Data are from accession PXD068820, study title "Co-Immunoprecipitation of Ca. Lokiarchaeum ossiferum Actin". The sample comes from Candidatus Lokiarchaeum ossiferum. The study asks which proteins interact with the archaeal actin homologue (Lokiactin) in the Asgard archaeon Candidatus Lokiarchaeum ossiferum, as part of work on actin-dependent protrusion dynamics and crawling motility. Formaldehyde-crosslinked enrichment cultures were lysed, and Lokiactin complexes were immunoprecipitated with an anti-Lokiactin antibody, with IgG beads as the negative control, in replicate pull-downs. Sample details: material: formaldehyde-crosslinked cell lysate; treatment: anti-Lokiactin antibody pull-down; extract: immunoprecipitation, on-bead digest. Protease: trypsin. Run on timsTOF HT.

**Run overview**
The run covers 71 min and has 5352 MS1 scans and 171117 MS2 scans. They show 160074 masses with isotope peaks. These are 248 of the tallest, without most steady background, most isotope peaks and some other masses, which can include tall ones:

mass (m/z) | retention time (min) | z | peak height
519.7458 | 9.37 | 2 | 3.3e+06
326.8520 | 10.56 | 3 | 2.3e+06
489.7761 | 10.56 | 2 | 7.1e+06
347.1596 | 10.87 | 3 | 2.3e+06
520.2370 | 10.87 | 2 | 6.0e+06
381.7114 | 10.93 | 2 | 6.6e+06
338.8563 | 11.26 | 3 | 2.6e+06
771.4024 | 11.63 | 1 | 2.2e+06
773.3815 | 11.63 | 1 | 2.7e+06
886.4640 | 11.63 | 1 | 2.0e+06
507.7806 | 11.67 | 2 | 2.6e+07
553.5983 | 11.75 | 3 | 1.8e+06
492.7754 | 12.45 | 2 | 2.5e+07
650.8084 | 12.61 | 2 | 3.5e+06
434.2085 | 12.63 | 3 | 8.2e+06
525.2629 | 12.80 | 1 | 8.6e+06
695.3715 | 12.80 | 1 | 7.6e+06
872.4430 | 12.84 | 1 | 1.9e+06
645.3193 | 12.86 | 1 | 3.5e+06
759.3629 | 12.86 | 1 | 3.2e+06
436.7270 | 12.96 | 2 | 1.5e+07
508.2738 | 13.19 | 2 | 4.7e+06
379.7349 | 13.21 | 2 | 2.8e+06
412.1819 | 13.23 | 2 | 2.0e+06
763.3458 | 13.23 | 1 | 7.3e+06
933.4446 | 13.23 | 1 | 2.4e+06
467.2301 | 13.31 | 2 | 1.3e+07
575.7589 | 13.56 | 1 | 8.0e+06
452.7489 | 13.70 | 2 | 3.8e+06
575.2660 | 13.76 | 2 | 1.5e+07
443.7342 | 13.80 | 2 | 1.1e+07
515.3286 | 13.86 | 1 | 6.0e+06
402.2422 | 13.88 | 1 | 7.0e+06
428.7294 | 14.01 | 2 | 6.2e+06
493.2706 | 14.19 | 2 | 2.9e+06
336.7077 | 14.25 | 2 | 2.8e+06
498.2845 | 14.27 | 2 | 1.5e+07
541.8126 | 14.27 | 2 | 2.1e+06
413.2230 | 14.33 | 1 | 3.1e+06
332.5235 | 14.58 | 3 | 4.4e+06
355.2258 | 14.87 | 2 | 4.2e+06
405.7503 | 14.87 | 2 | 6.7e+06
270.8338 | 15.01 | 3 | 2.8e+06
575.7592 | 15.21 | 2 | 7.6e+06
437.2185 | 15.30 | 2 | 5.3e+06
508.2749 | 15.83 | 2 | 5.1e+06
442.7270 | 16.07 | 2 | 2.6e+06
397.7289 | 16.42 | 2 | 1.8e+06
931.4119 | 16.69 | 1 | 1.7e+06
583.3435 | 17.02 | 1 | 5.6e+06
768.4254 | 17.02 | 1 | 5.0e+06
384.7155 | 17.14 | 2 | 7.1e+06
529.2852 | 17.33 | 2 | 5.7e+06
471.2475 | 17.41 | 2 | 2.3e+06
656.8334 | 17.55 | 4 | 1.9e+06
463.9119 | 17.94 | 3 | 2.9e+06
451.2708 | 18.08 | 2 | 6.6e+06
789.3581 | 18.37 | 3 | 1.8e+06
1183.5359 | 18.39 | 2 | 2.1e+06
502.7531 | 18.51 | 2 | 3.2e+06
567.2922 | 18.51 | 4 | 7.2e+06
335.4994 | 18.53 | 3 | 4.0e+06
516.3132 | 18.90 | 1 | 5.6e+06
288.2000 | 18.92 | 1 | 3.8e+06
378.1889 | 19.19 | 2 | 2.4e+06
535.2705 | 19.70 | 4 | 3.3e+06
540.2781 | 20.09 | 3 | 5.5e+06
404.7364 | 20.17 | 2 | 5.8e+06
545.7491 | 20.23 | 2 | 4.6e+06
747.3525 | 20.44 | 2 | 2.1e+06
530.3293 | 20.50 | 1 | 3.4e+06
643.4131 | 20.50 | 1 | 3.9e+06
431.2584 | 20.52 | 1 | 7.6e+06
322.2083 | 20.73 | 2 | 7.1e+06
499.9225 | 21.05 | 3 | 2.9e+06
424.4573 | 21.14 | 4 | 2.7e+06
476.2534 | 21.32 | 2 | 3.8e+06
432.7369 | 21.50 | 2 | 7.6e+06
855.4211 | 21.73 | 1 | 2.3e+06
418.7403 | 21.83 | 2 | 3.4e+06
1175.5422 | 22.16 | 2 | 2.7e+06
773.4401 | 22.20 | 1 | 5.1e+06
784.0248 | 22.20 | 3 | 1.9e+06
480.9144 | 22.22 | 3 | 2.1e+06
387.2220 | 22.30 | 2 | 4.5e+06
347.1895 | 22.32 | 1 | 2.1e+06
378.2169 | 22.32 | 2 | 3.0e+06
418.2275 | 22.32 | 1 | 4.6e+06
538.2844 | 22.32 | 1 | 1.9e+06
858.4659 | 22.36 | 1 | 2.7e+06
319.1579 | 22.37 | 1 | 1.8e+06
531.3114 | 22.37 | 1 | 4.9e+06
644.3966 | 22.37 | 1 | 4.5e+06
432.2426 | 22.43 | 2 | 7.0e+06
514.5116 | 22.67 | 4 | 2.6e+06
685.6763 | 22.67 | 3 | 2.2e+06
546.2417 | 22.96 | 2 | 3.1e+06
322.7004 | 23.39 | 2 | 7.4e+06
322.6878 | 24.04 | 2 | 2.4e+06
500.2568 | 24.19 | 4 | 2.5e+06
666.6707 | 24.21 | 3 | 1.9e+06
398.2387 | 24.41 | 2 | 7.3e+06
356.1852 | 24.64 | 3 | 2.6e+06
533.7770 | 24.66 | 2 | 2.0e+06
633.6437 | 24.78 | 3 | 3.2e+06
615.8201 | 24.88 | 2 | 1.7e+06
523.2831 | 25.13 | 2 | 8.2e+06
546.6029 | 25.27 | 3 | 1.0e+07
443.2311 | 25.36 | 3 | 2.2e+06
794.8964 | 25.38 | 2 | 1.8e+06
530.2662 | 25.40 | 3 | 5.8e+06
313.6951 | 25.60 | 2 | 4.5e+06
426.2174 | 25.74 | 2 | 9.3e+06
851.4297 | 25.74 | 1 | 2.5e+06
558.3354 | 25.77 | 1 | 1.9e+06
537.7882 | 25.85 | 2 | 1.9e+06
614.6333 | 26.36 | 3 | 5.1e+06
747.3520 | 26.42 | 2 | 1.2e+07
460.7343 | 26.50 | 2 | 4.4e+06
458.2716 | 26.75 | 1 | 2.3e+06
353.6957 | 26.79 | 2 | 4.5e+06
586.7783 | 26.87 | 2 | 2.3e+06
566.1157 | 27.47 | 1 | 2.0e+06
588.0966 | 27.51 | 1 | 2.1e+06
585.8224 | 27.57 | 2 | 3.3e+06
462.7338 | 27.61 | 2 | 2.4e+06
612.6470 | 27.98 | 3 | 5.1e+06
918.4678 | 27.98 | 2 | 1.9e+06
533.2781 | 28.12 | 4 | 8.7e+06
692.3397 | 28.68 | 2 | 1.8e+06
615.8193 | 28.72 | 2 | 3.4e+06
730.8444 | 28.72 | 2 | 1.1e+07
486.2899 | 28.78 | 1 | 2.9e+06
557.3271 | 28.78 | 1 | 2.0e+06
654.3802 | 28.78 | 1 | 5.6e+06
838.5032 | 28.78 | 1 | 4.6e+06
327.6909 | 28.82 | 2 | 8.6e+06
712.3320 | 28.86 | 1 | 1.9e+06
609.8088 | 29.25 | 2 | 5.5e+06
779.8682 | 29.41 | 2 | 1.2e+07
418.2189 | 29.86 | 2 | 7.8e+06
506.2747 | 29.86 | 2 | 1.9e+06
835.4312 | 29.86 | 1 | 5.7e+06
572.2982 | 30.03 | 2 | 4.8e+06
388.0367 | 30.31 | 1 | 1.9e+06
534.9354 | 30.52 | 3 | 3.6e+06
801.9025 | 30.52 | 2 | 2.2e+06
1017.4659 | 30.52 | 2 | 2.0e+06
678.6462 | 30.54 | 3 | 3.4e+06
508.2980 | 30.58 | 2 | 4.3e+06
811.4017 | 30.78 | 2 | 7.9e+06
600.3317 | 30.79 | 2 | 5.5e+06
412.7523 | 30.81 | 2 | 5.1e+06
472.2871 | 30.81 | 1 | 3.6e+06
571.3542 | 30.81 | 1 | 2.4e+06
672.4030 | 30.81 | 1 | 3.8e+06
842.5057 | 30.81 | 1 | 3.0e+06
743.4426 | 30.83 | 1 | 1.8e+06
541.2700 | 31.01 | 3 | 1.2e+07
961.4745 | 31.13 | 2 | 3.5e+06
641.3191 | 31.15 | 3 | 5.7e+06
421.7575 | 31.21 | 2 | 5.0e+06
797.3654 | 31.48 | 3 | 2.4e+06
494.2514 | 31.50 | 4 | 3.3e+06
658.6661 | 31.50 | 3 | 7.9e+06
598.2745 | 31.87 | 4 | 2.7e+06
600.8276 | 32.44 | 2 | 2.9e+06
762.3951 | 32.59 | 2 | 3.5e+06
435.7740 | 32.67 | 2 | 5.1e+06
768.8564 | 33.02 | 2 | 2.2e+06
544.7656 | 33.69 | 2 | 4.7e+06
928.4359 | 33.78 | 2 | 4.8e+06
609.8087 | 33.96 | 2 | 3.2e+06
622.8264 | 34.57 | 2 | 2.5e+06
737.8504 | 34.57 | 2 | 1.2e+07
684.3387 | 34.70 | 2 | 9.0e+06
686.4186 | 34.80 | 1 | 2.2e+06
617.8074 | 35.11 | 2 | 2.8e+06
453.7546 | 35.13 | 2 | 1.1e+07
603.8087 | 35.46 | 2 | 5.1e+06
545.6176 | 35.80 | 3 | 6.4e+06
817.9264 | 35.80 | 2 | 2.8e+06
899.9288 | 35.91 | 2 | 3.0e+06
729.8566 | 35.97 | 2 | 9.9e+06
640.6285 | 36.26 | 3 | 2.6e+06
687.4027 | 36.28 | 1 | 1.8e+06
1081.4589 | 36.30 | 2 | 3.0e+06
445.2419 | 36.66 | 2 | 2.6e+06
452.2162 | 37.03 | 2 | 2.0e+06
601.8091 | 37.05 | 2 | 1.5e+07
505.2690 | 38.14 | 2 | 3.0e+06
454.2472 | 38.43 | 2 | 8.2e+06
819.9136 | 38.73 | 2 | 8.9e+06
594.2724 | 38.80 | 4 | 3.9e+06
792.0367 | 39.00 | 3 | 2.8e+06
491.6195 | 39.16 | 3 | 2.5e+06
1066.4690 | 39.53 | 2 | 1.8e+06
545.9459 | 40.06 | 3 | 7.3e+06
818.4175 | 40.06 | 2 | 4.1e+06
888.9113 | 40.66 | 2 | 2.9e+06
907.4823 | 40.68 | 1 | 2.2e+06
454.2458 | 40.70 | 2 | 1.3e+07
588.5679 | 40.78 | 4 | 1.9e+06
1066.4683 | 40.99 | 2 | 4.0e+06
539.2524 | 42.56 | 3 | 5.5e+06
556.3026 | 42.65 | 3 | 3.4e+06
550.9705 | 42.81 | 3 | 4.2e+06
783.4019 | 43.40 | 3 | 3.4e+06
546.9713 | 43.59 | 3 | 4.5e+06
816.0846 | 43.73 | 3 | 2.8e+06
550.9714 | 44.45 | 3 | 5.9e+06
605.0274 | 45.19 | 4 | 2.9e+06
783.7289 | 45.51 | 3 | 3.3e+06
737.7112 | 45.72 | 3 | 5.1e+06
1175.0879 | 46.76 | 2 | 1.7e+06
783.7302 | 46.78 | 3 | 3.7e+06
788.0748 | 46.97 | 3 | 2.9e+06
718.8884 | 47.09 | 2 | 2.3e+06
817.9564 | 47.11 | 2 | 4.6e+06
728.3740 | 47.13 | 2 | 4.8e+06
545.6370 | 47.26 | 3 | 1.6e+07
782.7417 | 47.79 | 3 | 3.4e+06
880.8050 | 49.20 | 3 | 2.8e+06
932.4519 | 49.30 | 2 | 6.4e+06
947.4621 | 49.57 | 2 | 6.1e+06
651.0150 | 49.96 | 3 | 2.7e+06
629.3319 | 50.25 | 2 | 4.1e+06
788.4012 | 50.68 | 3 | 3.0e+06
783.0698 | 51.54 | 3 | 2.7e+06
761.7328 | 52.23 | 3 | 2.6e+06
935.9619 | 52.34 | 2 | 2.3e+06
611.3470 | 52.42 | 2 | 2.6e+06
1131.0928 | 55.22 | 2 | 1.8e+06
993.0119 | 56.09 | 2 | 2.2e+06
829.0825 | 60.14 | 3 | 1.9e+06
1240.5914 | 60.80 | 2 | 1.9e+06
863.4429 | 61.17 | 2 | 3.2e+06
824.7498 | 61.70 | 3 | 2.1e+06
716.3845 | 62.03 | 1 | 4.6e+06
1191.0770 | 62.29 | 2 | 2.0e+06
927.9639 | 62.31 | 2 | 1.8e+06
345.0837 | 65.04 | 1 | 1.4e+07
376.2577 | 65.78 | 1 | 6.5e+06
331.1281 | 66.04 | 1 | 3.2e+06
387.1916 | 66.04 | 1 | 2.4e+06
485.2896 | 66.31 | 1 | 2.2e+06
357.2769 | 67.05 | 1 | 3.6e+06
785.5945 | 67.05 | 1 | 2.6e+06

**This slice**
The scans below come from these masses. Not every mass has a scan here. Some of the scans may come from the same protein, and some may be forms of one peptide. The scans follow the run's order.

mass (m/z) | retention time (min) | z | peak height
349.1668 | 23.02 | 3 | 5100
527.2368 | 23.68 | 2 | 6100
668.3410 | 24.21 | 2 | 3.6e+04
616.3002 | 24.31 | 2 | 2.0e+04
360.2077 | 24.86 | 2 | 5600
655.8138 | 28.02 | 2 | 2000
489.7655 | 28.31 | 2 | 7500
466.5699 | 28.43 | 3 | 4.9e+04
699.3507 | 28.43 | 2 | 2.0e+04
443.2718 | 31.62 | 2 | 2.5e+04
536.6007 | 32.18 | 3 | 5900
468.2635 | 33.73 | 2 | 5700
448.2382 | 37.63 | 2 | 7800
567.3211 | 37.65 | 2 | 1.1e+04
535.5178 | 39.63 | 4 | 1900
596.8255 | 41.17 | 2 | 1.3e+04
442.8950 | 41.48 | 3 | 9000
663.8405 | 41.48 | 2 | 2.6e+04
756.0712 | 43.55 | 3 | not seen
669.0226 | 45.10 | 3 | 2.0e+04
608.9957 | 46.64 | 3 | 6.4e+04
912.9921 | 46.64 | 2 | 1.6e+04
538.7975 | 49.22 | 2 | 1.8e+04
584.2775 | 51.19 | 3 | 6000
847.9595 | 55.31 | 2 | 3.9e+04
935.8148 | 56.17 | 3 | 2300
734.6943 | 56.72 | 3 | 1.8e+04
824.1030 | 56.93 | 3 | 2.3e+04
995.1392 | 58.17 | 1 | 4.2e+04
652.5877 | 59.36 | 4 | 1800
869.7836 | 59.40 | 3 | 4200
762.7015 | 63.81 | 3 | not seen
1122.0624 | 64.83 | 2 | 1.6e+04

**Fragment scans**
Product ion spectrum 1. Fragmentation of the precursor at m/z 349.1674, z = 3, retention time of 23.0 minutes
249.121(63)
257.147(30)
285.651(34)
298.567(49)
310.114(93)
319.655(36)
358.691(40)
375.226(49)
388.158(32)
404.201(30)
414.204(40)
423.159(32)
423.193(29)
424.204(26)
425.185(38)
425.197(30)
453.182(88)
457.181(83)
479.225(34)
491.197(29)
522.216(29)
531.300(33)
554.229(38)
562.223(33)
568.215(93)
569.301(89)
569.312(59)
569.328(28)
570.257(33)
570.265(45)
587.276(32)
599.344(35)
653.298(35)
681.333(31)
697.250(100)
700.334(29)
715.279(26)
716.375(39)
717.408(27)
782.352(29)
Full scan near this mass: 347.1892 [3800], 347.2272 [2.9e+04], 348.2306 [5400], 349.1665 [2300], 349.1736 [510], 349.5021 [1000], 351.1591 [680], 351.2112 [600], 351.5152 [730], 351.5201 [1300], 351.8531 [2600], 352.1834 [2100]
First choice: AEEFGHDLK [85%]
Protein: Bifunctional purine biosynthesis protein PurH (NEF87_001437, A0ABY6HNS5)
Peaks accounted for: 358.691 = y6^2, 375.226 = y3, 414.204 = y7-H2O^2, 479.225 = y8-NH3^2, 569.301 = y5, 716.375 = y6

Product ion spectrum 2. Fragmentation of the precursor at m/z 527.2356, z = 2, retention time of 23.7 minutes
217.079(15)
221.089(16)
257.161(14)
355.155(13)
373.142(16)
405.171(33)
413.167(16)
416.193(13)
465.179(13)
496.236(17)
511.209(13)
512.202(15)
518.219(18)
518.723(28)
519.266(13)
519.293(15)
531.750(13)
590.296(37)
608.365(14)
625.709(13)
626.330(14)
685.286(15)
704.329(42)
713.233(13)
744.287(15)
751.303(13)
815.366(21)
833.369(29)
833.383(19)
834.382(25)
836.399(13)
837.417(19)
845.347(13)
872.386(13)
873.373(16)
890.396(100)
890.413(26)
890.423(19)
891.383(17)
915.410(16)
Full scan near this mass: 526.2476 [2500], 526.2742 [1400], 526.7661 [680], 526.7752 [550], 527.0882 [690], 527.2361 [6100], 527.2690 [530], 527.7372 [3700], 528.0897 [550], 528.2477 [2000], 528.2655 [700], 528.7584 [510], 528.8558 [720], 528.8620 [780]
First choice: YGENWEQK [95%]
Protein: Bifunctional purine biosynthesis protein PurH (NEF87_001437, A0ABY6HNS5)
Peaks accounted for: 221.089 = b2, 257.161 = y2-H2O, 518.219 = p-H2O^2, 518.723 = p-NH3^2, 590.296 = y4, 704.329 = y5, 815.366 = y6-H2O, 833.383 = y6, 872.386 = y7-H2O, 873.373 = y7-NH3, 890.396 = y7

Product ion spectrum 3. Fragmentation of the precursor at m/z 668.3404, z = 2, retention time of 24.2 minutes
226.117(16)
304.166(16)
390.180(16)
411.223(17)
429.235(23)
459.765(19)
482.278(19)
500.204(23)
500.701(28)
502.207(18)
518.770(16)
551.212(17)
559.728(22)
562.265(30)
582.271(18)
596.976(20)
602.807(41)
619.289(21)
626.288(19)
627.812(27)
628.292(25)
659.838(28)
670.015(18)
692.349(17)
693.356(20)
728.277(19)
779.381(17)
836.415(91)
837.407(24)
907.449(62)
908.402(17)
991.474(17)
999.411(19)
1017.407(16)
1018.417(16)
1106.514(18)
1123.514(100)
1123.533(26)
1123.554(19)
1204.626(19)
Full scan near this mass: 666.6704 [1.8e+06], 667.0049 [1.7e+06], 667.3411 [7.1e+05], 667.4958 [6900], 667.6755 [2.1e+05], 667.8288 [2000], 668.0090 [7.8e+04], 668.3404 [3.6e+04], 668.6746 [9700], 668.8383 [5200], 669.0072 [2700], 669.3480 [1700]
First choice: IVDTAGSSTSIER [99%]
Protein: Carbohydrate kinase PfkB domain-containing protein (NEF87_003534, A0ABY6HXT3)
Peaks accounted for: 304.166 = y2, 411.223 = b4-H2O, 429.235 = b4, 562.265 = y11^2, 659.838 = p-NH3^2, 692.349 = y6, 779.381 = y7, 836.415 = y8, 907.449 = y9, 991.474 = y10-NH3, 1106.514 = y11-NH3, 1123.514 = y11

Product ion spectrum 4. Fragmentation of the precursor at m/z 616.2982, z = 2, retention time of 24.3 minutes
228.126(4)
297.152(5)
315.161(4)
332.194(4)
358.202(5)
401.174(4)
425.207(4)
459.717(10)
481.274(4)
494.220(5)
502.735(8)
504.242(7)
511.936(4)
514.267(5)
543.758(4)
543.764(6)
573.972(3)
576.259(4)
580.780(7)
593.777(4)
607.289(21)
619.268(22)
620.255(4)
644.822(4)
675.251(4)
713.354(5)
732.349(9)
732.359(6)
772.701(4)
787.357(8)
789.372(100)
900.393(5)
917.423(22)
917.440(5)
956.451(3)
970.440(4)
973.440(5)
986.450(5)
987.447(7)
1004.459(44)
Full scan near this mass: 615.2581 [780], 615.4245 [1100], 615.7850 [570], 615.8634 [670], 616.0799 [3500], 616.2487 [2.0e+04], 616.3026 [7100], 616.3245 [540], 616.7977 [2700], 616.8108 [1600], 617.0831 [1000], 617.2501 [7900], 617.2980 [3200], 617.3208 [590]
First choice: AGVSQGLDEAER [99%]
Protein: Thermosome subunit alpha (NEF87_004053, A0ABY6HW68)
Peaks accounted for: 297.152 = b4-H2O, 315.161 = b4, 425.207 = b5-H2O, 494.220 = y9-NH3^2, 502.735 = y9^2, 504.242 = y4, 543.758 = y10-NH3^2, 580.780 = y11^2, 607.289 = p-H2O^2, 619.268 = y5, 732.349 = y6, 789.372 = y7, 900.393 = y8-NH3, 917.440 = y8, 986.450 = y9-H2O, 987.447 = y9-NH3, 1004.459 = y9

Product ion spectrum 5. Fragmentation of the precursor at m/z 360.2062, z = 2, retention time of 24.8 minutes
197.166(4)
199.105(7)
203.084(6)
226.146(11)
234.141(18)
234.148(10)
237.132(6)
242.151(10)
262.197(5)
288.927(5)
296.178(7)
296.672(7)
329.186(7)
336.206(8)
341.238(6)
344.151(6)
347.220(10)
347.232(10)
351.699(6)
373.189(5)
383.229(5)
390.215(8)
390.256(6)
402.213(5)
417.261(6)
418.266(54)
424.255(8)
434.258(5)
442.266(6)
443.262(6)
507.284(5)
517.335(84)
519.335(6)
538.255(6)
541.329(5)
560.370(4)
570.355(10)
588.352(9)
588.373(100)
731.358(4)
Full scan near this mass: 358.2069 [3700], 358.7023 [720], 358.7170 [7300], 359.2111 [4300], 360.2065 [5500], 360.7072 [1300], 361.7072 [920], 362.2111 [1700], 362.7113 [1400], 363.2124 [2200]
First choice: MAVAISK [99%]
Protein: Thermosome subunit alpha (NEF87_004053, A0ABY6HW68)
Peaks accounted for: 203.084 = b2, 234.148 = y2, 242.151 = internal AVA, 347.232 = y3, 351.699 = p-NH3^2, 373.189 = b4, 418.266 = y4, 517.335 = y5, 570.355 = y6-H2O, 588.373 = y6

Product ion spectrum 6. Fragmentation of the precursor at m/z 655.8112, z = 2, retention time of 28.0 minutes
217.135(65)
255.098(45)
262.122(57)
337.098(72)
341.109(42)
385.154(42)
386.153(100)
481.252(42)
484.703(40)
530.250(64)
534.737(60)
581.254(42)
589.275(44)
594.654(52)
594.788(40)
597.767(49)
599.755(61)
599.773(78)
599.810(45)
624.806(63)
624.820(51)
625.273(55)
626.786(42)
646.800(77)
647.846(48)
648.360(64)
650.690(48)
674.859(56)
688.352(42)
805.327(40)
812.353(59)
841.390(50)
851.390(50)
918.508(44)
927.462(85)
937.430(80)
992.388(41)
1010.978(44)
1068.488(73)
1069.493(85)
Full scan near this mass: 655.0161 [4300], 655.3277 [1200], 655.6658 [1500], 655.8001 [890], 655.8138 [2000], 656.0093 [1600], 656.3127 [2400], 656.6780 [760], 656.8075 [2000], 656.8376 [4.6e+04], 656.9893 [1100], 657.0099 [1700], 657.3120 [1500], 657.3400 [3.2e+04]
First choice: IEMSGTDTEISK [60%]
Protein: Uncharacterized protein (NEF87_000225, A0ABY6HKM1), if the peptide is right
Peaks accounted for: 646.800 = p-H2O^2, 937.430 = y9, 1068.488 = y10, 1069.493 = y10 13C

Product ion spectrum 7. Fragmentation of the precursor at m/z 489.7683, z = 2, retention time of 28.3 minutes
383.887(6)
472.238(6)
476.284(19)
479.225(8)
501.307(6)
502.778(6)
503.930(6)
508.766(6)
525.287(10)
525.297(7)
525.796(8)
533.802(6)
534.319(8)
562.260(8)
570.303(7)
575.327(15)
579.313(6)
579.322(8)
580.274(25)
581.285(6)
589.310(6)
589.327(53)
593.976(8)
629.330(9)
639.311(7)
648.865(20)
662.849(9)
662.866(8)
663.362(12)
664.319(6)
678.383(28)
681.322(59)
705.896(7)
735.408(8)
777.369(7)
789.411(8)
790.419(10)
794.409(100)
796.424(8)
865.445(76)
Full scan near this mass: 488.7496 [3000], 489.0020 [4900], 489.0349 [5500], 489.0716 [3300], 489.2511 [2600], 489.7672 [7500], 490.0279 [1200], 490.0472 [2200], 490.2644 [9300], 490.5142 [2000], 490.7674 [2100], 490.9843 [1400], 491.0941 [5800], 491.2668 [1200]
First choice: IAITTMNSK [99%]
Protein: Thermosome subunit alpha (NEF87_004053, A0ABY6HW68)
Peaks accounted for: 479.225 = y4, 562.260 = y5-H2O, 580.274 = y5, 681.322 = y6, 777.369 = y7-NH3, 794.409 = y7, 865.445 = y8

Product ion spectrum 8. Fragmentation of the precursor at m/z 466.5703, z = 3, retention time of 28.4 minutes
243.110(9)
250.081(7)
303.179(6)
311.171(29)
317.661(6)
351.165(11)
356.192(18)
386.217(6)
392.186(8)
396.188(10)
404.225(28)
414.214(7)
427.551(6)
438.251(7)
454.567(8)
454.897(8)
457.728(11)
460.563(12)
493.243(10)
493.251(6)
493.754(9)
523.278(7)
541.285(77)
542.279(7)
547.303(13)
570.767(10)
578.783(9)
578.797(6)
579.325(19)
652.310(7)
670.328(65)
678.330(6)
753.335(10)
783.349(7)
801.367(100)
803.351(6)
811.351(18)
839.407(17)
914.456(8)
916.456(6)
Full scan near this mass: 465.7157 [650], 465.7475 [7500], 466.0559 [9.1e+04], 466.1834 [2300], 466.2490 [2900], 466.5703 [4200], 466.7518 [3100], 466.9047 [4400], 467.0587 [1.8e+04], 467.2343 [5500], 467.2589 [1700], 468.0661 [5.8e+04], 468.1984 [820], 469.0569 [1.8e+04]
First choice: QIGNAIMEHTGAR [99%]
Protein: GTP cyclohydrolase 1 (folE, A0ABY6HWY0)
Peaks accounted for: 243.110 = internal GNA, 303.179 = y3, 356.192 = internal IGNA, 386.217 = y4-H2O, 392.186 = y7-H2O^2, 396.188 = b4-NH3, 404.225 = y4, 457.728 = y8^2, 460.563 = p-H2O^3, 493.251 = y9^2, 523.278 = y5-H2O, 541.285 = y5, 578.783 = y11^2, 579.325 = b6-H2O, 652.310 = y6-H2O, 670.328 = y6, 783.349 = y7-H2O, 801.367 = y7, 839.407 = b8-H2O, 914.456 = y8

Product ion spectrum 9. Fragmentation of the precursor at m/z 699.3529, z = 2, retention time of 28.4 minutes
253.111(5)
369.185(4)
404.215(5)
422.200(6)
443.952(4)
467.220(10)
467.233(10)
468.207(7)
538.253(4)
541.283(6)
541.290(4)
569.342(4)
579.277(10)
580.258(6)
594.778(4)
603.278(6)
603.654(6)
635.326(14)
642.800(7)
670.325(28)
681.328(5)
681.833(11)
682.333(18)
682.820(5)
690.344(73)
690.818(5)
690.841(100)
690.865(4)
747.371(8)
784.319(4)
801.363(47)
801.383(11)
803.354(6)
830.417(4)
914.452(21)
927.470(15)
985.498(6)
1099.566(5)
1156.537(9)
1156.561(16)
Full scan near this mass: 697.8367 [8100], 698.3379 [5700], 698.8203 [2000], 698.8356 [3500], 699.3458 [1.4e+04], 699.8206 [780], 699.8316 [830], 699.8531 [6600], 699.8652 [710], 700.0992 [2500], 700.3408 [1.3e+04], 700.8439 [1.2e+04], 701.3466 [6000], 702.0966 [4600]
Same neutral mass as scan 8, at another charge and at about the same time. Recurring here: scan 8's y5, y6, y7 and y8.
First choice: QIGNAIMEHTGAR [99%]
Protein: GTP cyclohydrolase 1 (folE, A0ABY6HWY0)
Peaks accounted for: 467.220 = b5-NH3, 541.283 = y5, 603.278 = b12-H2O^2, 635.326 = y12^2, 670.325 = y6, 690.344 = p-H2O^2, 690.841 = p-NH3^2, 801.363 = y7, 914.452 = y8, 985.498 = y9, 1156.561 = y11

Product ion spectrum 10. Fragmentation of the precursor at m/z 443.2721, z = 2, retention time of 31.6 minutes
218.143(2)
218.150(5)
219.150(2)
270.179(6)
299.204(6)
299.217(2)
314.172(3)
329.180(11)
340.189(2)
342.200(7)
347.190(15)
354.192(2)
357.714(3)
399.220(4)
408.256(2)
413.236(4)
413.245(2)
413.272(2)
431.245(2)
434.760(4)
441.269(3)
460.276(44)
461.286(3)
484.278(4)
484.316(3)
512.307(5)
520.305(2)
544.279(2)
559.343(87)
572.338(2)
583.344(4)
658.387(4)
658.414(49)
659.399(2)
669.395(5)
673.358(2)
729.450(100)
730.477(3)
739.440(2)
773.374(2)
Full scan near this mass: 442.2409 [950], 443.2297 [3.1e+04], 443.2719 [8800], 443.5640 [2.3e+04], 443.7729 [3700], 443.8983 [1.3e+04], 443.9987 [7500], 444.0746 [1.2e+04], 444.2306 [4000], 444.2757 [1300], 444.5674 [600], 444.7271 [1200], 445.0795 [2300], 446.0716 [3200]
First choice: GVAVVIEAK [99%]
Protein: GTP cyclohydrolase 1 (folE, A0ABY6HWY0)
Peaks accounted for: 218.150 = y2, 270.179 = internal VAV, 314.172 = internal IEA, 329.180 = y3-H2O, 342.200 = internal VIE, 347.190 = y3, 408.256 = b5-H2O, 434.760 = p-NH3^2, 441.269 = internal VVIE, 460.276 = y4, 559.343 = y5, 658.414 = y6, 729.450 = y7, 739.440 = b8

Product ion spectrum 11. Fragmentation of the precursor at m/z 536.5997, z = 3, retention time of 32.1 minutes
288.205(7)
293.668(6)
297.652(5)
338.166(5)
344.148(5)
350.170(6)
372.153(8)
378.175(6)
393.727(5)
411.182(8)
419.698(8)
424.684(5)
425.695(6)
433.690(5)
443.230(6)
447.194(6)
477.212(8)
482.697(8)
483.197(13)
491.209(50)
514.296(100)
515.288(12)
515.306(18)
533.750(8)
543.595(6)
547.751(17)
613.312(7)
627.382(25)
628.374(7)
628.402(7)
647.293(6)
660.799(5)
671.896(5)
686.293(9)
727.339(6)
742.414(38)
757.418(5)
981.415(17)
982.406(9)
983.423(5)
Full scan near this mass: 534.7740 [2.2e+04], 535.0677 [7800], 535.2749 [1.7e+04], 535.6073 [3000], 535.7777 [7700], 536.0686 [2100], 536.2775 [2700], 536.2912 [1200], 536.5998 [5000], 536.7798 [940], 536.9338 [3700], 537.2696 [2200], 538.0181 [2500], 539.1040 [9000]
First choice: KREEC(cam)YDLPEIR [90%]
Protein: Bifunctional purine biosynthesis protein PurH (NEF87_001437, A0ABY6HNS5)
Peaks accounted for: 288.205 = y2, 424.684 = b6-H2O^2, 433.690 = b6^2, 482.697 = b7-NH3^2, 491.209 = b7^2, 514.296 = y4, 547.751 = b8^2, 627.382 = y5, 660.799 = b10^2, 686.293 = b5-NH3, 742.414 = y6, 981.415 = b7

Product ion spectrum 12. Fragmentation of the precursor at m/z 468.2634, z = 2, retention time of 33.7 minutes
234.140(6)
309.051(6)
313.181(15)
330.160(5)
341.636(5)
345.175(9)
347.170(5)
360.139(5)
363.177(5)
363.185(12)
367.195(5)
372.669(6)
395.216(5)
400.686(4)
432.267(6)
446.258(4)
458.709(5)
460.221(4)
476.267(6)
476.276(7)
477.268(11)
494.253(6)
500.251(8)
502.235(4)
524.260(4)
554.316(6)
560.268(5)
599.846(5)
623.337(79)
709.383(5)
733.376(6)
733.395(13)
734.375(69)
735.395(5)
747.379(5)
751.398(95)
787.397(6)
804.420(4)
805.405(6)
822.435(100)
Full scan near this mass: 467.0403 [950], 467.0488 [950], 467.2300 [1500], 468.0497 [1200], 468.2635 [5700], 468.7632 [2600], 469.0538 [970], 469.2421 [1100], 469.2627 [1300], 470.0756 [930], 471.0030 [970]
First choice: LAQFLESK [99%]
Protein: Large ribosomal subunit protein uL10 (rpl10, A0ABY6HZQ0)
Peaks accounted for: 313.181 = b3, 345.175 = y3-H2O, 347.170 = internal AQF, 363.185 = y3, 367.195 = y6-H2O^2, 476.276 = y4, 623.337 = y5, 733.395 = y6-H2O, 734.375 = y6-NH3, 751.398 = y6, 804.420 = y7-H2O, 805.405 = y7-NH3, 822.435 = y7

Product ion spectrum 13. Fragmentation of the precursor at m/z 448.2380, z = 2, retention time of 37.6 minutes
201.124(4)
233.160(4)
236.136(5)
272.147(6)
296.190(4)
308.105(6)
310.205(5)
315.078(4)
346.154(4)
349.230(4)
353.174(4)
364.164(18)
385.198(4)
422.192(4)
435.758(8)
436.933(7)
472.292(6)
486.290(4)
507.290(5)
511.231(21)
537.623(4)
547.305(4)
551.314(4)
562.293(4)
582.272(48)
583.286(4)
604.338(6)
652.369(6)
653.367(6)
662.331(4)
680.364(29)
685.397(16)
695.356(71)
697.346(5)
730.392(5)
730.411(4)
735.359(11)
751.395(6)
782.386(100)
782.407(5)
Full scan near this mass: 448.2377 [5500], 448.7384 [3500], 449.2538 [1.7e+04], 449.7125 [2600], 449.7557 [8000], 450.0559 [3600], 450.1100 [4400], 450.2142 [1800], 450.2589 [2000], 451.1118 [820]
First choice: ISLAFC(cam)GK [95%]
Protein: Bifunctional purine biosynthesis protein PurH (NEF87_001437, A0ABY6HNS5)
Peaks accounted for: 201.124 = b2, 308.105 = internal FC(cam), 346.154 = y3-H2O, 364.164 = y3, 511.231 = y4, 582.272 = y5, 695.356 = y6, 782.386 = y7

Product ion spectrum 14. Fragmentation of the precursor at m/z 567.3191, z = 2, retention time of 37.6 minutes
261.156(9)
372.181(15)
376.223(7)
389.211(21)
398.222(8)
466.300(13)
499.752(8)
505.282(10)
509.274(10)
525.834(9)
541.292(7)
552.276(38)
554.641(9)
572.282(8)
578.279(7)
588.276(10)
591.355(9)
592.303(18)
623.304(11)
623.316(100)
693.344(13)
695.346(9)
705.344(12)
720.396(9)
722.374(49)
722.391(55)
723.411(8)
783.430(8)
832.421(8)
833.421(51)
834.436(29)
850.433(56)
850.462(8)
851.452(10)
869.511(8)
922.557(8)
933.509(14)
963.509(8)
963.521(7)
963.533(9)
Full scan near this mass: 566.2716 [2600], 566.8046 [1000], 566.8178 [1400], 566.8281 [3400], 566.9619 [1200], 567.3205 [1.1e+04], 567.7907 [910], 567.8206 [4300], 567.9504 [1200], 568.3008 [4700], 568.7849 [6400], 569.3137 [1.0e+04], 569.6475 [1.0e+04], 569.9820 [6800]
First choice: GLLQVAYQNK [99%]
Protein: Deoxyhypusine synthase (NEF87_002060, A0ABY6HQJ6)
Peaks accounted for: 261.156 = y2, 372.181 = y3-NH3, 389.211 = y3, 552.276 = y4, 623.316 = y5, 705.344 = y6-NH3, 722.391 = y6, 833.421 = y7-NH3, 850.433 = y7, 963.521 = y8

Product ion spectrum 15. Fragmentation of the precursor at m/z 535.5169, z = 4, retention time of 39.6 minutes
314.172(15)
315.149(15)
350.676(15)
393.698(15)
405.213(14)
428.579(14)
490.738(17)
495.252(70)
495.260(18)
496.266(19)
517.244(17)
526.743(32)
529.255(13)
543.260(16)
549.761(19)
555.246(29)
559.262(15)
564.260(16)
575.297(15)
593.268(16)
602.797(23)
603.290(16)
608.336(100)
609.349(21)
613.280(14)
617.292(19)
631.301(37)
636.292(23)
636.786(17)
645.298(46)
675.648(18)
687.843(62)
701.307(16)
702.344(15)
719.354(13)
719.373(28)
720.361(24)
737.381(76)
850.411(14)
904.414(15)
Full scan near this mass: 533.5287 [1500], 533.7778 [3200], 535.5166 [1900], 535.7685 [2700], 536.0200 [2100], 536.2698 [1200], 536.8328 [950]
First choice: TAHSKPGNEFYGLEIYQGK [90%]
Protein: Thermosome subunit alpha (NEF87_004053, A0ABY6HW68)
Peaks accounted for: 405.213 = internal IYQ, 495.252 = y4, 526.743 = b10-NH3^2, 603.290 = b16^3, 608.336 = y5, 636.292 = b12-H2O^2, 636.786 = b12-NH3^2, 645.298 = b12^2, 719.373 = y6-H2O, 720.361 = y6-NH3, 737.381 = y6, 904.414 = b9-H2O

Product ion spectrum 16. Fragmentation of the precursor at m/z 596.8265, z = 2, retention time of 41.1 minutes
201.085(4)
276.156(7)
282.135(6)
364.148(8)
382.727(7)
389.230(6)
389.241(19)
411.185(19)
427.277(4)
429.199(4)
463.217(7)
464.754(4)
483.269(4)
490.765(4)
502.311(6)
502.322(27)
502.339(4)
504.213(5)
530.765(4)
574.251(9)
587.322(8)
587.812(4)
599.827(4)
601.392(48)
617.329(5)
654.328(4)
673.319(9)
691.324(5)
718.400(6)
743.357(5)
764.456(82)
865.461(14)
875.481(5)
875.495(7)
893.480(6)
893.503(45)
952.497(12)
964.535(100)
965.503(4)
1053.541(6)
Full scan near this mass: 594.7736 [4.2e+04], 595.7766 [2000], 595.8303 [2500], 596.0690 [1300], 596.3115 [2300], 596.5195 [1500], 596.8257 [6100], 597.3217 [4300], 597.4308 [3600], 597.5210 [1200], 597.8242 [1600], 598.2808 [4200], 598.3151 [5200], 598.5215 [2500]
First choice: EVAEYVILEK [99%]
Protein: Bifunctional purine biosynthesis protein PurH (NEF87_001437, A0ABY6HNS5)
Peaks accounted for: 201.085 = internal AE, 276.156 = y2, 364.148 = internal AEY, 382.727 = y6^2, 389.241 = y3, 411.185 = b4-H2O, 429.199 = b4, 463.217 = internal VAEY, 502.322 = y4, 574.251 = b5-H2O, 587.812 = p-H2O^2, 601.392 = y5, 673.319 = b6-H2O, 691.324 = b6, 764.456 = y6, 875.481 = y7-H2O, 893.503 = y7, 964.535 = y8

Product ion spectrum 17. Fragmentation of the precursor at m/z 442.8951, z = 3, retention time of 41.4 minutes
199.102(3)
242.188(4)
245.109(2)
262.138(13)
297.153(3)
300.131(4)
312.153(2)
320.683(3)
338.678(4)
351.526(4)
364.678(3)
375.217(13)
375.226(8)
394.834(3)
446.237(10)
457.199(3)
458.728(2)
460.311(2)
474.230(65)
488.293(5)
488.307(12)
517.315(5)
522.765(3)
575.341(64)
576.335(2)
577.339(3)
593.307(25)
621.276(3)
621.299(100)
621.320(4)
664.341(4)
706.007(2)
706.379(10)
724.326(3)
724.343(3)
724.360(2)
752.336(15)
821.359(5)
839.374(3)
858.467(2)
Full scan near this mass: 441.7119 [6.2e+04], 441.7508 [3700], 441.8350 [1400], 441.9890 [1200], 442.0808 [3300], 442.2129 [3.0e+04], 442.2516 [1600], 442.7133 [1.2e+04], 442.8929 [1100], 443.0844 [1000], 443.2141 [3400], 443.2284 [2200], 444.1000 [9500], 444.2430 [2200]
First choice: TRSEFMSLIKD [99%]
Protein: GTP cyclohydrolase 1 (folE, A0ABY6HWY0)
Peaks accounted for: 242.188 = internal IK, 245.109 = y2-NH3, 262.138 = y2, 375.226 = y3, 446.237 = a4, 457.199 = b4-NH3, 474.230 = b4, 488.307 = y4, 575.341 = y5, 593.307 = a5, 621.299 = b5, 706.379 = y6, 724.343 = a6, 752.336 = b6, 821.359 = b7-H2O, 839.374 = b7

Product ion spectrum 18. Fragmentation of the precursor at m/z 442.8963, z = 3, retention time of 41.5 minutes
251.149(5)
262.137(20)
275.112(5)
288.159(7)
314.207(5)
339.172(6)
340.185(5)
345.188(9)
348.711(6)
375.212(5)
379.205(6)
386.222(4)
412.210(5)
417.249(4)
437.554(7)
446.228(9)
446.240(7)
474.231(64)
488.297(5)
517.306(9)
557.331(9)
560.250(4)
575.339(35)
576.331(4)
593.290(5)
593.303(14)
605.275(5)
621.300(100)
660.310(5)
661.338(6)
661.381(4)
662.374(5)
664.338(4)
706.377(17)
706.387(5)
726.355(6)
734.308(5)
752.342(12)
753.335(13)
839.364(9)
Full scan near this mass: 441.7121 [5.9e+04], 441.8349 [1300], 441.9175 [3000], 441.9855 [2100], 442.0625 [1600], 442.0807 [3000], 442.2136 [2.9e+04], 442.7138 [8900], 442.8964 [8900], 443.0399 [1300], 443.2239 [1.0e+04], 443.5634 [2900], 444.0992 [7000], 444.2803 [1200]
Same precursor as scan 17 and at about the same time. The peaks in common include scan 17's b4, b5, b6, b7, y2, y5 and y6.
First choice: TRSEFMSLIKD [99%]
Protein: GTP cyclohydrolase 1 (folE, A0ABY6HWY0)
Peaks accounted for: 262.137 = y2, 314.207 = internal SLI, 345.188 = b3, 474.231 = b4, 557.331 = y5-H2O, 575.339 = y5, 593.303 = a5, 621.300 = b5, 706.377 = y6, 752.342 = b6, 839.364 = b7

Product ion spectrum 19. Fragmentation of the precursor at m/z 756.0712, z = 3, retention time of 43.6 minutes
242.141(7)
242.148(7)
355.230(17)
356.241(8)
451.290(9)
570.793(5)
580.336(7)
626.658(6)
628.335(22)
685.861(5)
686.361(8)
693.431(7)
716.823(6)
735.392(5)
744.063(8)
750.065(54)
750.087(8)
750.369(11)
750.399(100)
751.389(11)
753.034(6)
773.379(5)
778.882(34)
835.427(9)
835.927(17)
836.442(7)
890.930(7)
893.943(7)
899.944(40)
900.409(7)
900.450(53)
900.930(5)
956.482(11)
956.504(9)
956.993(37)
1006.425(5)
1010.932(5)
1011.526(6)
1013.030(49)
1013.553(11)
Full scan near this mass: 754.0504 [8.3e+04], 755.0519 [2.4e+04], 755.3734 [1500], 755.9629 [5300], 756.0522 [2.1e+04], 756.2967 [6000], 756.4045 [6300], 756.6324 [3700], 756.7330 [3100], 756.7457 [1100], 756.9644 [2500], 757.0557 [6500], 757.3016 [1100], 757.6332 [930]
First choice: QLLIELGEDPDREGLKDTPK [90%]
Protein: GTP cyclohydrolase 1 (folE, A0ABY6HWY0)
Peaks accounted for: 242.148 = b2, 355.230 = b3, 451.290 = b4-NH3, 580.336 = b5-NH3, 628.335 = y11^2, 685.861 = y12^2, 686.361 = y12^2 13C, 693.431 = b6-NH3, 750.065 = p-H2O^3, 750.369 = y13^2, 750.399 = p-NH3^3, 778.882 = y14^2, 835.427 = y15^2, 835.927 = y15^2 13C, 890.930 = y16-H2O^2, 899.944 = y16^2, 900.450 = y16^2 13C, 956.482 = y17^2, 1011.526 = b9, 1013.030 = y18^2

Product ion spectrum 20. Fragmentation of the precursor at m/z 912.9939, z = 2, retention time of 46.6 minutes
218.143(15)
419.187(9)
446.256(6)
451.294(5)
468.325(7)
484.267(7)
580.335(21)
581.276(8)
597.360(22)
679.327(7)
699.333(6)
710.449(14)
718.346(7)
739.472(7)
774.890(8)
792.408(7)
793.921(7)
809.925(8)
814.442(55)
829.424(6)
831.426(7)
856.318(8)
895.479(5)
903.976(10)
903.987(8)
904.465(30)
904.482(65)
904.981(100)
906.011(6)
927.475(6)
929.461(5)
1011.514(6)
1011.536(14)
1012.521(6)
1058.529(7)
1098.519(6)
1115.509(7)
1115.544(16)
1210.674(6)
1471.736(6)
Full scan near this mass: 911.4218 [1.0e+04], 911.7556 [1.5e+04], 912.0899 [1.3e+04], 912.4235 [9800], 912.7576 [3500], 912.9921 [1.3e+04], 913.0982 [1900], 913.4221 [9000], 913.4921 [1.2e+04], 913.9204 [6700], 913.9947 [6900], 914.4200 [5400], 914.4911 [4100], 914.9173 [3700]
Against scan 19, this peptide measures about 441.22 Da lighter. Recurring here: that scan's b9. Moved by the same mass, divided by the ion's charge: scan 19's y16^2 to 679.327 (y12^2 here), y18^2 to 792.408 (y14^2 here).
First choice: QLLIELGEDPDREGLK [99%]
Protein: GTP cyclohydrolase 1 (folE, A0ABY6HWY0)
Peaks accounted for: 446.256 = y4, 451.294 = b4-NH3, 468.325 = b4, 580.335 = b5-NH3, 597.360 = b5, 679.327 = y12^2, 710.449 = b6, 774.890 = b14-NH3^2, 792.408 = y14^2, 814.442 = y7, 831.426 = b15-NH3^2, 903.987 = p-H2O^2, 904.482 = p-NH3^2, 904.981 = p-NH3^2 13C, 929.461 = y8, 1011.536 = b9, 1058.529 = y9, 1098.519 = y10-NH3, 1115.544 = y10

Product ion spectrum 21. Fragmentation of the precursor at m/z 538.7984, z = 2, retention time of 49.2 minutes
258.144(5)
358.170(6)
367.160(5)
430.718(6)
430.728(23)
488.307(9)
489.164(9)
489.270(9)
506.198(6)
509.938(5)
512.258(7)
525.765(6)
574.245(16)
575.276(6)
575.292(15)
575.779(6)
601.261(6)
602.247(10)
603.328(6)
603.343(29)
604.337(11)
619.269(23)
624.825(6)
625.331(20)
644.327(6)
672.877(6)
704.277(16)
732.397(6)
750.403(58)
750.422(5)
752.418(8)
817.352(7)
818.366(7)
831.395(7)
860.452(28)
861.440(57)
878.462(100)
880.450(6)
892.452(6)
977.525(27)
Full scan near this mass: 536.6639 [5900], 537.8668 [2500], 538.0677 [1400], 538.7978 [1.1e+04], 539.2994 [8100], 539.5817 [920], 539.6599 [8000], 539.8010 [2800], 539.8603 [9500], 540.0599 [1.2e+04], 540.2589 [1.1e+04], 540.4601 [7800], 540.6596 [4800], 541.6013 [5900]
First choice: VVQFDDLLK [99%]
Protein: Bifunctional purine biosynthesis protein PurH (NEF87_001437, A0ABY6HNS5)
Peaks accounted for: 430.728 = y7-H2O^2, 488.307 = y4, 489.270 = y8^2, 603.328 = y5, 732.397 = y6-H2O, 750.403 = y6, 860.452 = y7-H2O, 861.440 = y7-NH3, 878.462 = y7, 977.525 = y8

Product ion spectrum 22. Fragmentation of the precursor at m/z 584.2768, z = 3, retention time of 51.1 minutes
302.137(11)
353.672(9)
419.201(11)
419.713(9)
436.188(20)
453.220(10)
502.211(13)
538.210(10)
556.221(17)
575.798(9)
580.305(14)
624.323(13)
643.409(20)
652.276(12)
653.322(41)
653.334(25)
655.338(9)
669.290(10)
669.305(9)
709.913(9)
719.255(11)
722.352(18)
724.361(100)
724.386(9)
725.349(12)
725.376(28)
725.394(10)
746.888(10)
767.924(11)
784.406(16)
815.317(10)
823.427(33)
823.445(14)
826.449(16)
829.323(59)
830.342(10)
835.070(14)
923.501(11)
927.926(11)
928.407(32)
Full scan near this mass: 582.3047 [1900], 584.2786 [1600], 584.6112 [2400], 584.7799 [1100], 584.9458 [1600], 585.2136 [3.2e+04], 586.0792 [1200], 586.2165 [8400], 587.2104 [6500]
First choice: TMHDALC(cam)VVASIYDR [90%]
Protein: Thermosome subunit alpha (NEF87_004053, A0ABY6HW68)
Peaks accounted for: 436.188 = y3-NH3, 538.210 = b5-H2O, 556.221 = b5, 653.322 = y5, 669.305 = b6, 722.352 = b13-H2O^2, 724.361 = y6, 823.427 = y7, 829.323 = b7, 928.407 = b8

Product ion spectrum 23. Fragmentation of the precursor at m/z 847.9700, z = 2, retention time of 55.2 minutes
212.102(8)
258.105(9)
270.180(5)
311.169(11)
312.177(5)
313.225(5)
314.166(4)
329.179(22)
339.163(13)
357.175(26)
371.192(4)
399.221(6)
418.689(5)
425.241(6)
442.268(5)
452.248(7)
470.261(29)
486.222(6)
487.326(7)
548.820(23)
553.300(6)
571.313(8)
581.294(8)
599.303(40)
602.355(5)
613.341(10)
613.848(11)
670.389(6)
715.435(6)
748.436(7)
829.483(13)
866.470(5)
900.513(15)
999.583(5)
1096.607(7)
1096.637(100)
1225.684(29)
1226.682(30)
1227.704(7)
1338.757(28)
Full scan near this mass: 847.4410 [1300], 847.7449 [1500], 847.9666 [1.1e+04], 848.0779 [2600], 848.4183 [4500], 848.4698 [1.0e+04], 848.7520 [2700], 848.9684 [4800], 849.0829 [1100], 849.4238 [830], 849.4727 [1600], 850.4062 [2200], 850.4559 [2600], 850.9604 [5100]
First choice: EAGVIEPVANIDNIIK [99%]
Protein: Thermosome subunit alpha (NEF87_004053, A0ABY6HW68)
Peaks accounted for: 258.105 = b3, 270.180 = internal GVI, 329.179 = a4, 339.163 = b4-H2O, 357.175 = b4, 399.221 = internal GVIE, 442.268 = a5, 452.248 = b5-H2O, 470.261 = b5, 487.326 = y4, 548.820 = y10^2, 581.294 = b6-H2O, 599.303 = b6, 602.355 = y5, 613.341 = y11^2, 613.848 = y11^2 13C, 715.435 = y6, 829.483 = y7, 866.470 = b9, 900.513 = y8, 999.583 = y9, 1096.637 = y10, 1225.684 = y11, 1226.682 = y11 13C, 1338.757 = y12

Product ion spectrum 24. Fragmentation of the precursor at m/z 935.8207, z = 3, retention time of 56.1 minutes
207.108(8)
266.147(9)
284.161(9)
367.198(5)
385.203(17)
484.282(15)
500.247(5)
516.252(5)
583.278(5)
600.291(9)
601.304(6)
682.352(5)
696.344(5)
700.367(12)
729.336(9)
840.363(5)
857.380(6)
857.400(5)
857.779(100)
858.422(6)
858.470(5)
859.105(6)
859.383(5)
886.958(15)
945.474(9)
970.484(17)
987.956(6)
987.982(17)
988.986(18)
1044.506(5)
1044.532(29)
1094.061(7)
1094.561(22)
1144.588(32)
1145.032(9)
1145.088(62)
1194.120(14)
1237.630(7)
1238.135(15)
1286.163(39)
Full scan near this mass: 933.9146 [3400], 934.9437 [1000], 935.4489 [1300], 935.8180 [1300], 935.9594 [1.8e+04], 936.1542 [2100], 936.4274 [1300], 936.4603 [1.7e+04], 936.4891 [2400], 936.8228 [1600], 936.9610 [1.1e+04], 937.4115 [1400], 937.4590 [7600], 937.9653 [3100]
First choice: SFPSVTVISDPSKYDIVLQEMHANK [90%]
Protein: Bifunctional purine biosynthesis protein PurH (NEF87_001437, A0ABY6HNS5)
Peaks accounted for: 284.161 = internal PSV, 484.282 = internal PSVTV, 500.247 = b5-H2O, 600.291 = y5, 601.304 = b6-H2O, 700.367 = b7-H2O, 729.336 = y6, 840.363 = y7-NH3, 857.400 = y7, 857.779 = y23^3, 886.958 = y15^2, 970.484 = y8, 987.982 = y17^2, 1044.532 = y18^2, 1094.061 = y19^2, 1094.561 = b20-H2O^2, 1144.588 = y20^2, 1145.088 = y20^2 13C, 1194.120 = y21^2, 1237.630 = b22^2, 1238.135 = b22^2 13C, 1286.163 = y23^2

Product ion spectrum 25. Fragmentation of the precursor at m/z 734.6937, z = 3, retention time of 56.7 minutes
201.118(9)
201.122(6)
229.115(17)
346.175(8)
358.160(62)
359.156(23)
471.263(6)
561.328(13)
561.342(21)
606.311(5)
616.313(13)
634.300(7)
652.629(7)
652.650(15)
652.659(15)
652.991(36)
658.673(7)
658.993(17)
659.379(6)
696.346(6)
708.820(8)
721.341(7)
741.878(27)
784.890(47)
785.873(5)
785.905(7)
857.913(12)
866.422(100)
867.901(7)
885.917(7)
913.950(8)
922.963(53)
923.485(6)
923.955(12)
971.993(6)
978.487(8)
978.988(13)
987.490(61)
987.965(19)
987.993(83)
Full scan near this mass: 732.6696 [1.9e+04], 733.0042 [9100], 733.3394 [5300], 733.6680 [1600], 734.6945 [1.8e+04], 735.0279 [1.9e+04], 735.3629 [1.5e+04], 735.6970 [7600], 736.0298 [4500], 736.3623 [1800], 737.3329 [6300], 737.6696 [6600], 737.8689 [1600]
First choice: DIELYSLC(cam)EHHMLPFIGK [90%]
Protein: GTP cyclohydrolase 1 (folE, A0ABY6HWY0)
Peaks accounted for: 201.122 = a2, 229.115 = b2, 358.160 = b3, 561.342 = y5, 606.311 = a5, 634.300 = b5, 721.341 = b6, 784.890 = y13^2, 857.913 = y14-NH3^2, 866.422 = y14^2, 913.950 = y15-H2O^2, 922.963 = y15^2, 978.487 = y16-H2O^2, 978.988 = y16-NH3^2, 987.490 = y16^2, 987.993 = y16^2 13C

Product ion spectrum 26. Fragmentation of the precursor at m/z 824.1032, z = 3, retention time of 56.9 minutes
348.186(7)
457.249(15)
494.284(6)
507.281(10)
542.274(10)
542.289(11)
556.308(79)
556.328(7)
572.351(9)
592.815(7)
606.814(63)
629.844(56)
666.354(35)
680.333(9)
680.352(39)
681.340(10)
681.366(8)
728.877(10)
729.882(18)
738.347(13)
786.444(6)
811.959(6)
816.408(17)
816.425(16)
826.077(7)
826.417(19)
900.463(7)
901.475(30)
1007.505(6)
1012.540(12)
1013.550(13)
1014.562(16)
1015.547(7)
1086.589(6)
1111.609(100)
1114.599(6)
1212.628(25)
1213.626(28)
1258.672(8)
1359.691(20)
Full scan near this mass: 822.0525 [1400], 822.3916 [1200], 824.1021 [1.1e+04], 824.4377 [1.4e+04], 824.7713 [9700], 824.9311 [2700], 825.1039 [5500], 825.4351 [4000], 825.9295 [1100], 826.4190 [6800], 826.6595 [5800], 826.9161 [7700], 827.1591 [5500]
First choice: AYLKPGDAPVAEFPIDDVNVLAR [99%]
Protein: Desulfoferrodoxin ferrous iron-binding domain-containing protein (NEF87_000309, A0ABY6HNF0)
Peaks accounted for: 348.186 = b3, 457.249 = b9^2, 542.289 = b11^2, 556.308 = y10^2, 572.351 = y5, 606.814 = b12^2, 629.844 = y11^2, 680.352 = b13^2, 728.877 = b14^2, 729.882 = y13^2, 786.444 = y7, 816.425 = b8, 901.475 = y8, 1012.540 = b10, 1013.550 = b10 13C, 1014.562 = y9, 1111.609 = y10, 1212.628 = b12, 1213.626 = b12 13C, 1258.672 = y11, 1359.691 = b13

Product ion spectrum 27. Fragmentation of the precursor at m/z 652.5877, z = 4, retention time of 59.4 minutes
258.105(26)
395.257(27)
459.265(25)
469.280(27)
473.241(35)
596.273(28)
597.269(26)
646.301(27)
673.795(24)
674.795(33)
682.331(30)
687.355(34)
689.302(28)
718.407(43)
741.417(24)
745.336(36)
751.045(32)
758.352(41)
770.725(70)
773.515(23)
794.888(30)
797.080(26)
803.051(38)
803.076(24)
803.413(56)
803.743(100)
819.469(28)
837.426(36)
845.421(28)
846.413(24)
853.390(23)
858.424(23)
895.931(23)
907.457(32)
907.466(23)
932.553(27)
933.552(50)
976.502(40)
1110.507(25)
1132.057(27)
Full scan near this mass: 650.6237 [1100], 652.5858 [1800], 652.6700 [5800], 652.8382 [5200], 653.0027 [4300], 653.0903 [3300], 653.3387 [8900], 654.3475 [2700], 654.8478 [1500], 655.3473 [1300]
First choice: VTVGSTLHPMVDDHWITMIEVVK [90%]
Protein: Desulfoferrodoxin ferrous iron-binding domain-containing protein (NEF87_000309, A0ABY6HNF0)
Peaks accounted for: 718.407 = y6, 751.045 = y19^3, 803.076 = y21^3, 803.413 = y21^3 13C, 803.743 = y21^3 13C2, 819.469 = y7, 858.424 = y14^2, 932.553 = y8, 1132.057 = b20^2

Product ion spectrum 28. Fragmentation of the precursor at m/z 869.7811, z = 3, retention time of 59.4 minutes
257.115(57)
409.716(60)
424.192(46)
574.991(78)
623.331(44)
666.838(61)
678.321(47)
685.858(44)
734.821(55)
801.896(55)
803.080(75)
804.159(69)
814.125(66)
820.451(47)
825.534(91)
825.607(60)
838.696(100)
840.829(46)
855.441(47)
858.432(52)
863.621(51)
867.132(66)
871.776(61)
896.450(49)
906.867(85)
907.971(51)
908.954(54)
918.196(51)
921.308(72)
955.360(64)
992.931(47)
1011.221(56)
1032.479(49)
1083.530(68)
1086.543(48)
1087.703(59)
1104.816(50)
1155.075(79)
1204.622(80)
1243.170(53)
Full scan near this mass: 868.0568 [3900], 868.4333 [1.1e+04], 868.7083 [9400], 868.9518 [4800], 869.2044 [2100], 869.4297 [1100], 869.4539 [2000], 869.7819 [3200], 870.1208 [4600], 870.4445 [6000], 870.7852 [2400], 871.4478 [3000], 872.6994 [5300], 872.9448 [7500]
First choice: VTVGSTLHPMVDDHWITMIEVVK [60%]
Protein: Desulfoferrodoxin ferrous iron-binding domain-containing protein (NEF87_000309, A0ABY6HNF0), if the peptide is right
Peaks accounted for: 685.858 = y11^2, 803.080 = y21^3, 858.432 = y14^2

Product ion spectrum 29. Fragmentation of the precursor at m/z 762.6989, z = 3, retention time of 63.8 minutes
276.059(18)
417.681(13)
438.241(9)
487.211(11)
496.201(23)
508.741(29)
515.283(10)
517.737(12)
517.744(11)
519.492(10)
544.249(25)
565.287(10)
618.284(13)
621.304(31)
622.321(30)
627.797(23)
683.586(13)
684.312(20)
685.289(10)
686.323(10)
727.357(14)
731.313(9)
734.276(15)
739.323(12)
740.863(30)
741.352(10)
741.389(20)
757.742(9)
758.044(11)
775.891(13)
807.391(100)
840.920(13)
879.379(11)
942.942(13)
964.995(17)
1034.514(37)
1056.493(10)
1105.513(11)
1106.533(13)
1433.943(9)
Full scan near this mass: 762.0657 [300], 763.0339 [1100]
First choice: RAFSC(cam)DPLSAFGGIWGFNQR [90%]
Protein: Bifunctional purine biosynthesis protein PurH (NEF87_001437, A0ABY6HNS5)
Peaks accounted for: 417.681 = b7^2, 508.741 = b9-H2O^2, 517.737 = b9^2, 544.249 = b10-H2O^2, 618.284 = b11-NH3^2, 621.304 = y5, 807.391 = y6, 1034.514 = y9, 1056.493 = b19^2, 1105.513 = b10

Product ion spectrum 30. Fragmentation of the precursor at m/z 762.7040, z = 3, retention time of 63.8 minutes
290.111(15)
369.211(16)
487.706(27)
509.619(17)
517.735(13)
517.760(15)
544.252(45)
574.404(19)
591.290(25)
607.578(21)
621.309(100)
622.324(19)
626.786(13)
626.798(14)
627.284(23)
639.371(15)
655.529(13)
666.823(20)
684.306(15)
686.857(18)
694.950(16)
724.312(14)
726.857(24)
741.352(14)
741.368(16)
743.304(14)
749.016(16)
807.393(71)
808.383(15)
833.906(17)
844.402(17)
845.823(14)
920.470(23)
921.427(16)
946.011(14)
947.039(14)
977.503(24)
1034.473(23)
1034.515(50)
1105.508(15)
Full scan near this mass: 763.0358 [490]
The same precursor as scan 29 and at about the same time. Shared peaks include that scan's b9^2, b10, y5, y6 and y9.
First choice: RAFSC(cam)DPLSAFGGIWGFNQR [90%]
Protein: Bifunctional purine biosynthesis protein PurH (NEF87_001437, A0ABY6HNS5)
Peaks accounted for: 369.211 = internal PLSA, 517.735 = b9^2, 517.760 = y9^2, 544.252 = b10-H2O^2, 591.290 = y10^2, 621.309 = y5, 626.798 = b11^2, 807.393 = y6, 920.470 = y7, 977.503 = y8, 1034.473 = b9, 1034.515 = y9, 1105.508 = b10

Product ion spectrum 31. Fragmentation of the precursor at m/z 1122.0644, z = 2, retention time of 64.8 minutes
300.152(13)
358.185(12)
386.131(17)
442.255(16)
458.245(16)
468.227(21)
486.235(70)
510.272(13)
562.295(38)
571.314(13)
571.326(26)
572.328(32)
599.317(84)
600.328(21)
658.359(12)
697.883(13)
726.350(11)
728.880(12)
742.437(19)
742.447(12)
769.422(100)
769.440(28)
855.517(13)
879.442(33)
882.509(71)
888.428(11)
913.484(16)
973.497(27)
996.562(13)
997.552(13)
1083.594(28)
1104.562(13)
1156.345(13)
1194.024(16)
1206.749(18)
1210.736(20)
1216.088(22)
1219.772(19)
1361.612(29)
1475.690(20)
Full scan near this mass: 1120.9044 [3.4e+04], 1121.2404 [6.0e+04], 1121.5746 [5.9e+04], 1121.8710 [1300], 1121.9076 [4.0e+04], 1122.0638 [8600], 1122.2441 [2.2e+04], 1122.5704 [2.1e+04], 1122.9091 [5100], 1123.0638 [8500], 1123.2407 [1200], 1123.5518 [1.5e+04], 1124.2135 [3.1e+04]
First choice: unknown

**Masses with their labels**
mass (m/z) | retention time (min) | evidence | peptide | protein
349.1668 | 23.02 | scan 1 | AEEFGHDLK | Bifunctional purine biosynthesis protein PurH (A0ABY6HNS5)
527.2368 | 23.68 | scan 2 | YGENWEQK | Bifunctional purine biosynthesis protein PurH (A0ABY6HNS5)
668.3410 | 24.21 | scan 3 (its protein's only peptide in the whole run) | IVDTAGSSTSIER | Carbohydrate kinase PfkB domain-containing protein (A0ABY6HXT3) (rests on one peptide)
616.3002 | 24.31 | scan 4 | AGVSQGLDEAER | Thermosome subunit alpha (A0ABY6HW68)
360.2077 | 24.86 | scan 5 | MAVAISK | Thermosome subunit alpha (A0ABY6HW68)
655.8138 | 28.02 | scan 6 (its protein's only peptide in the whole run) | IEMSGTDTEISK (uncertain) | Uncharacterized protein (A0ABY6HKM1), if the peptide is right (rests on one peptide)
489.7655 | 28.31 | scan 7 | IAITTMNSK | Thermosome subunit alpha (A0ABY6HW68)
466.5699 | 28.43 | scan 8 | QIGNAIMEHTGAR | folE
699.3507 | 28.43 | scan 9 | QIGNAIMEHTGAR | folE
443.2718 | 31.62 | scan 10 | GVAVVIEAK | folE
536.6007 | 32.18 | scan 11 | KREEC(cam)YDLPEIR | Bifunctional purine biosynthesis protein PurH (A0ABY6HNS5)
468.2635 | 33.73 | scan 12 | LAQFLESK | rpl10
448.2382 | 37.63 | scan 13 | ISLAFC(cam)GK | Bifunctional purine biosynthesis protein PurH (A0ABY6HNS5)
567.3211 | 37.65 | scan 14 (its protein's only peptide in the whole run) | GLLQVAYQNK | Deoxyhypusine synthase (A0ABY6HQJ6) (rests on one peptide)
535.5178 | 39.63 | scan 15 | TAHSKPGNEFYGLEIYQGK | Thermosome subunit alpha (A0ABY6HW68)
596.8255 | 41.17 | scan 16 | EVAEYVILEK | Bifunctional purine biosynthesis protein PurH (A0ABY6HNS5)
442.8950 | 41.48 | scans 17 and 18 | TRSEFMSLIKD | folE
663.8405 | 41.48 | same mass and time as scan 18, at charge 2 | TRSEFMSLIKD | folE
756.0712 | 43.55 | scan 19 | QLLIELGEDPDREGLKDTPK | folE
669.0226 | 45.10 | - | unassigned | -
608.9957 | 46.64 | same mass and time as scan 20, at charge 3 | QLLIELGEDPDREGLK | folE
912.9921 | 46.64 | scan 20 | QLLIELGEDPDREGLK | folE
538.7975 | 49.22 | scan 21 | VVQFDDLLK | Bifunctional purine biosynthesis protein PurH (A0ABY6HNS5)
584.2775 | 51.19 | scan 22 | TMHDALC(cam)VVASIYDR | Thermosome subunit alpha (A0ABY6HW68)
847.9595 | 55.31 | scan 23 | EAGVIEPVANIDNIIK | Thermosome subunit alpha (A0ABY6HW68)
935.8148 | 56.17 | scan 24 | SFPSVTVISDPSKYDIVLQEMHANK | Bifunctional purine biosynthesis protein PurH (A0ABY6HNS5)
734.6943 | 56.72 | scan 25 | DIELYSLC(cam)EHHMLPFIGK | folE
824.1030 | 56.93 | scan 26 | AYLKPGDAPVAEFPIDDVNVLAR | Desulfoferrodoxin ferrous iron-binding domain-containing protein (A0ABY6HNF0)
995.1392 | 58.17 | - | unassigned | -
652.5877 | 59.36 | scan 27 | VTVGSTLHPMVDDHWITMIEVVK | Desulfoferrodoxin ferrous iron-binding domain-containing protein (A0ABY6HNF0)
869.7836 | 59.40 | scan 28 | VTVGSTLHPMVDDHWITMIEVVK (uncertain) | Desulfoferrodoxin ferrous iron-binding domain-containing protein (A0ABY6HNF0), if the peptide is right
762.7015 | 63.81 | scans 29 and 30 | RAFSC(cam)DPLSAFGGIWGFNQR | Bifunctional purine biosynthesis protein PurH (A0ABY6HNS5)
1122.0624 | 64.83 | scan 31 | unassigned | -

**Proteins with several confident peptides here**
- Scans 1, 2, 11, 13, 16, 21, 24, 29 and 30: 8 peptides of Bifunctional purine biosynthesis protein PurH (NEF87_001437, A0ABY6HNS5). These scans cover residues 140-164, 230-237, 313-332, 336-345, 373-393, 477-485 and 533-540 of its 545 residues.
- Scans 4, 5, 7, 15, 22 and 23: 6 peptides of Thermosome subunit alpha (NEF87_004053, A0ABY6HW68). These scans cover residues 79-85, 156-164, 375-401, 465-483 and 489-504 of its 545 residues.
- Scans 8, 9, 10, 17, 18, 19, 20 and 25: 6 peptides of GTP cyclohydrolase 1 (folE, A0ABY6HWY0). These scans cover residues 7-26, 64-81, 118-139 and 170-180 of its 180 residues.
- Scans 26 and 27: 2 peptides of Desulfoferrodoxin ferrous iron-binding domain-containing protein (NEF87_000309, A0ABY6HNF0). These scans cover residues 60-82 and 89-111 of its 123 residues. Scan 28 may belong here too.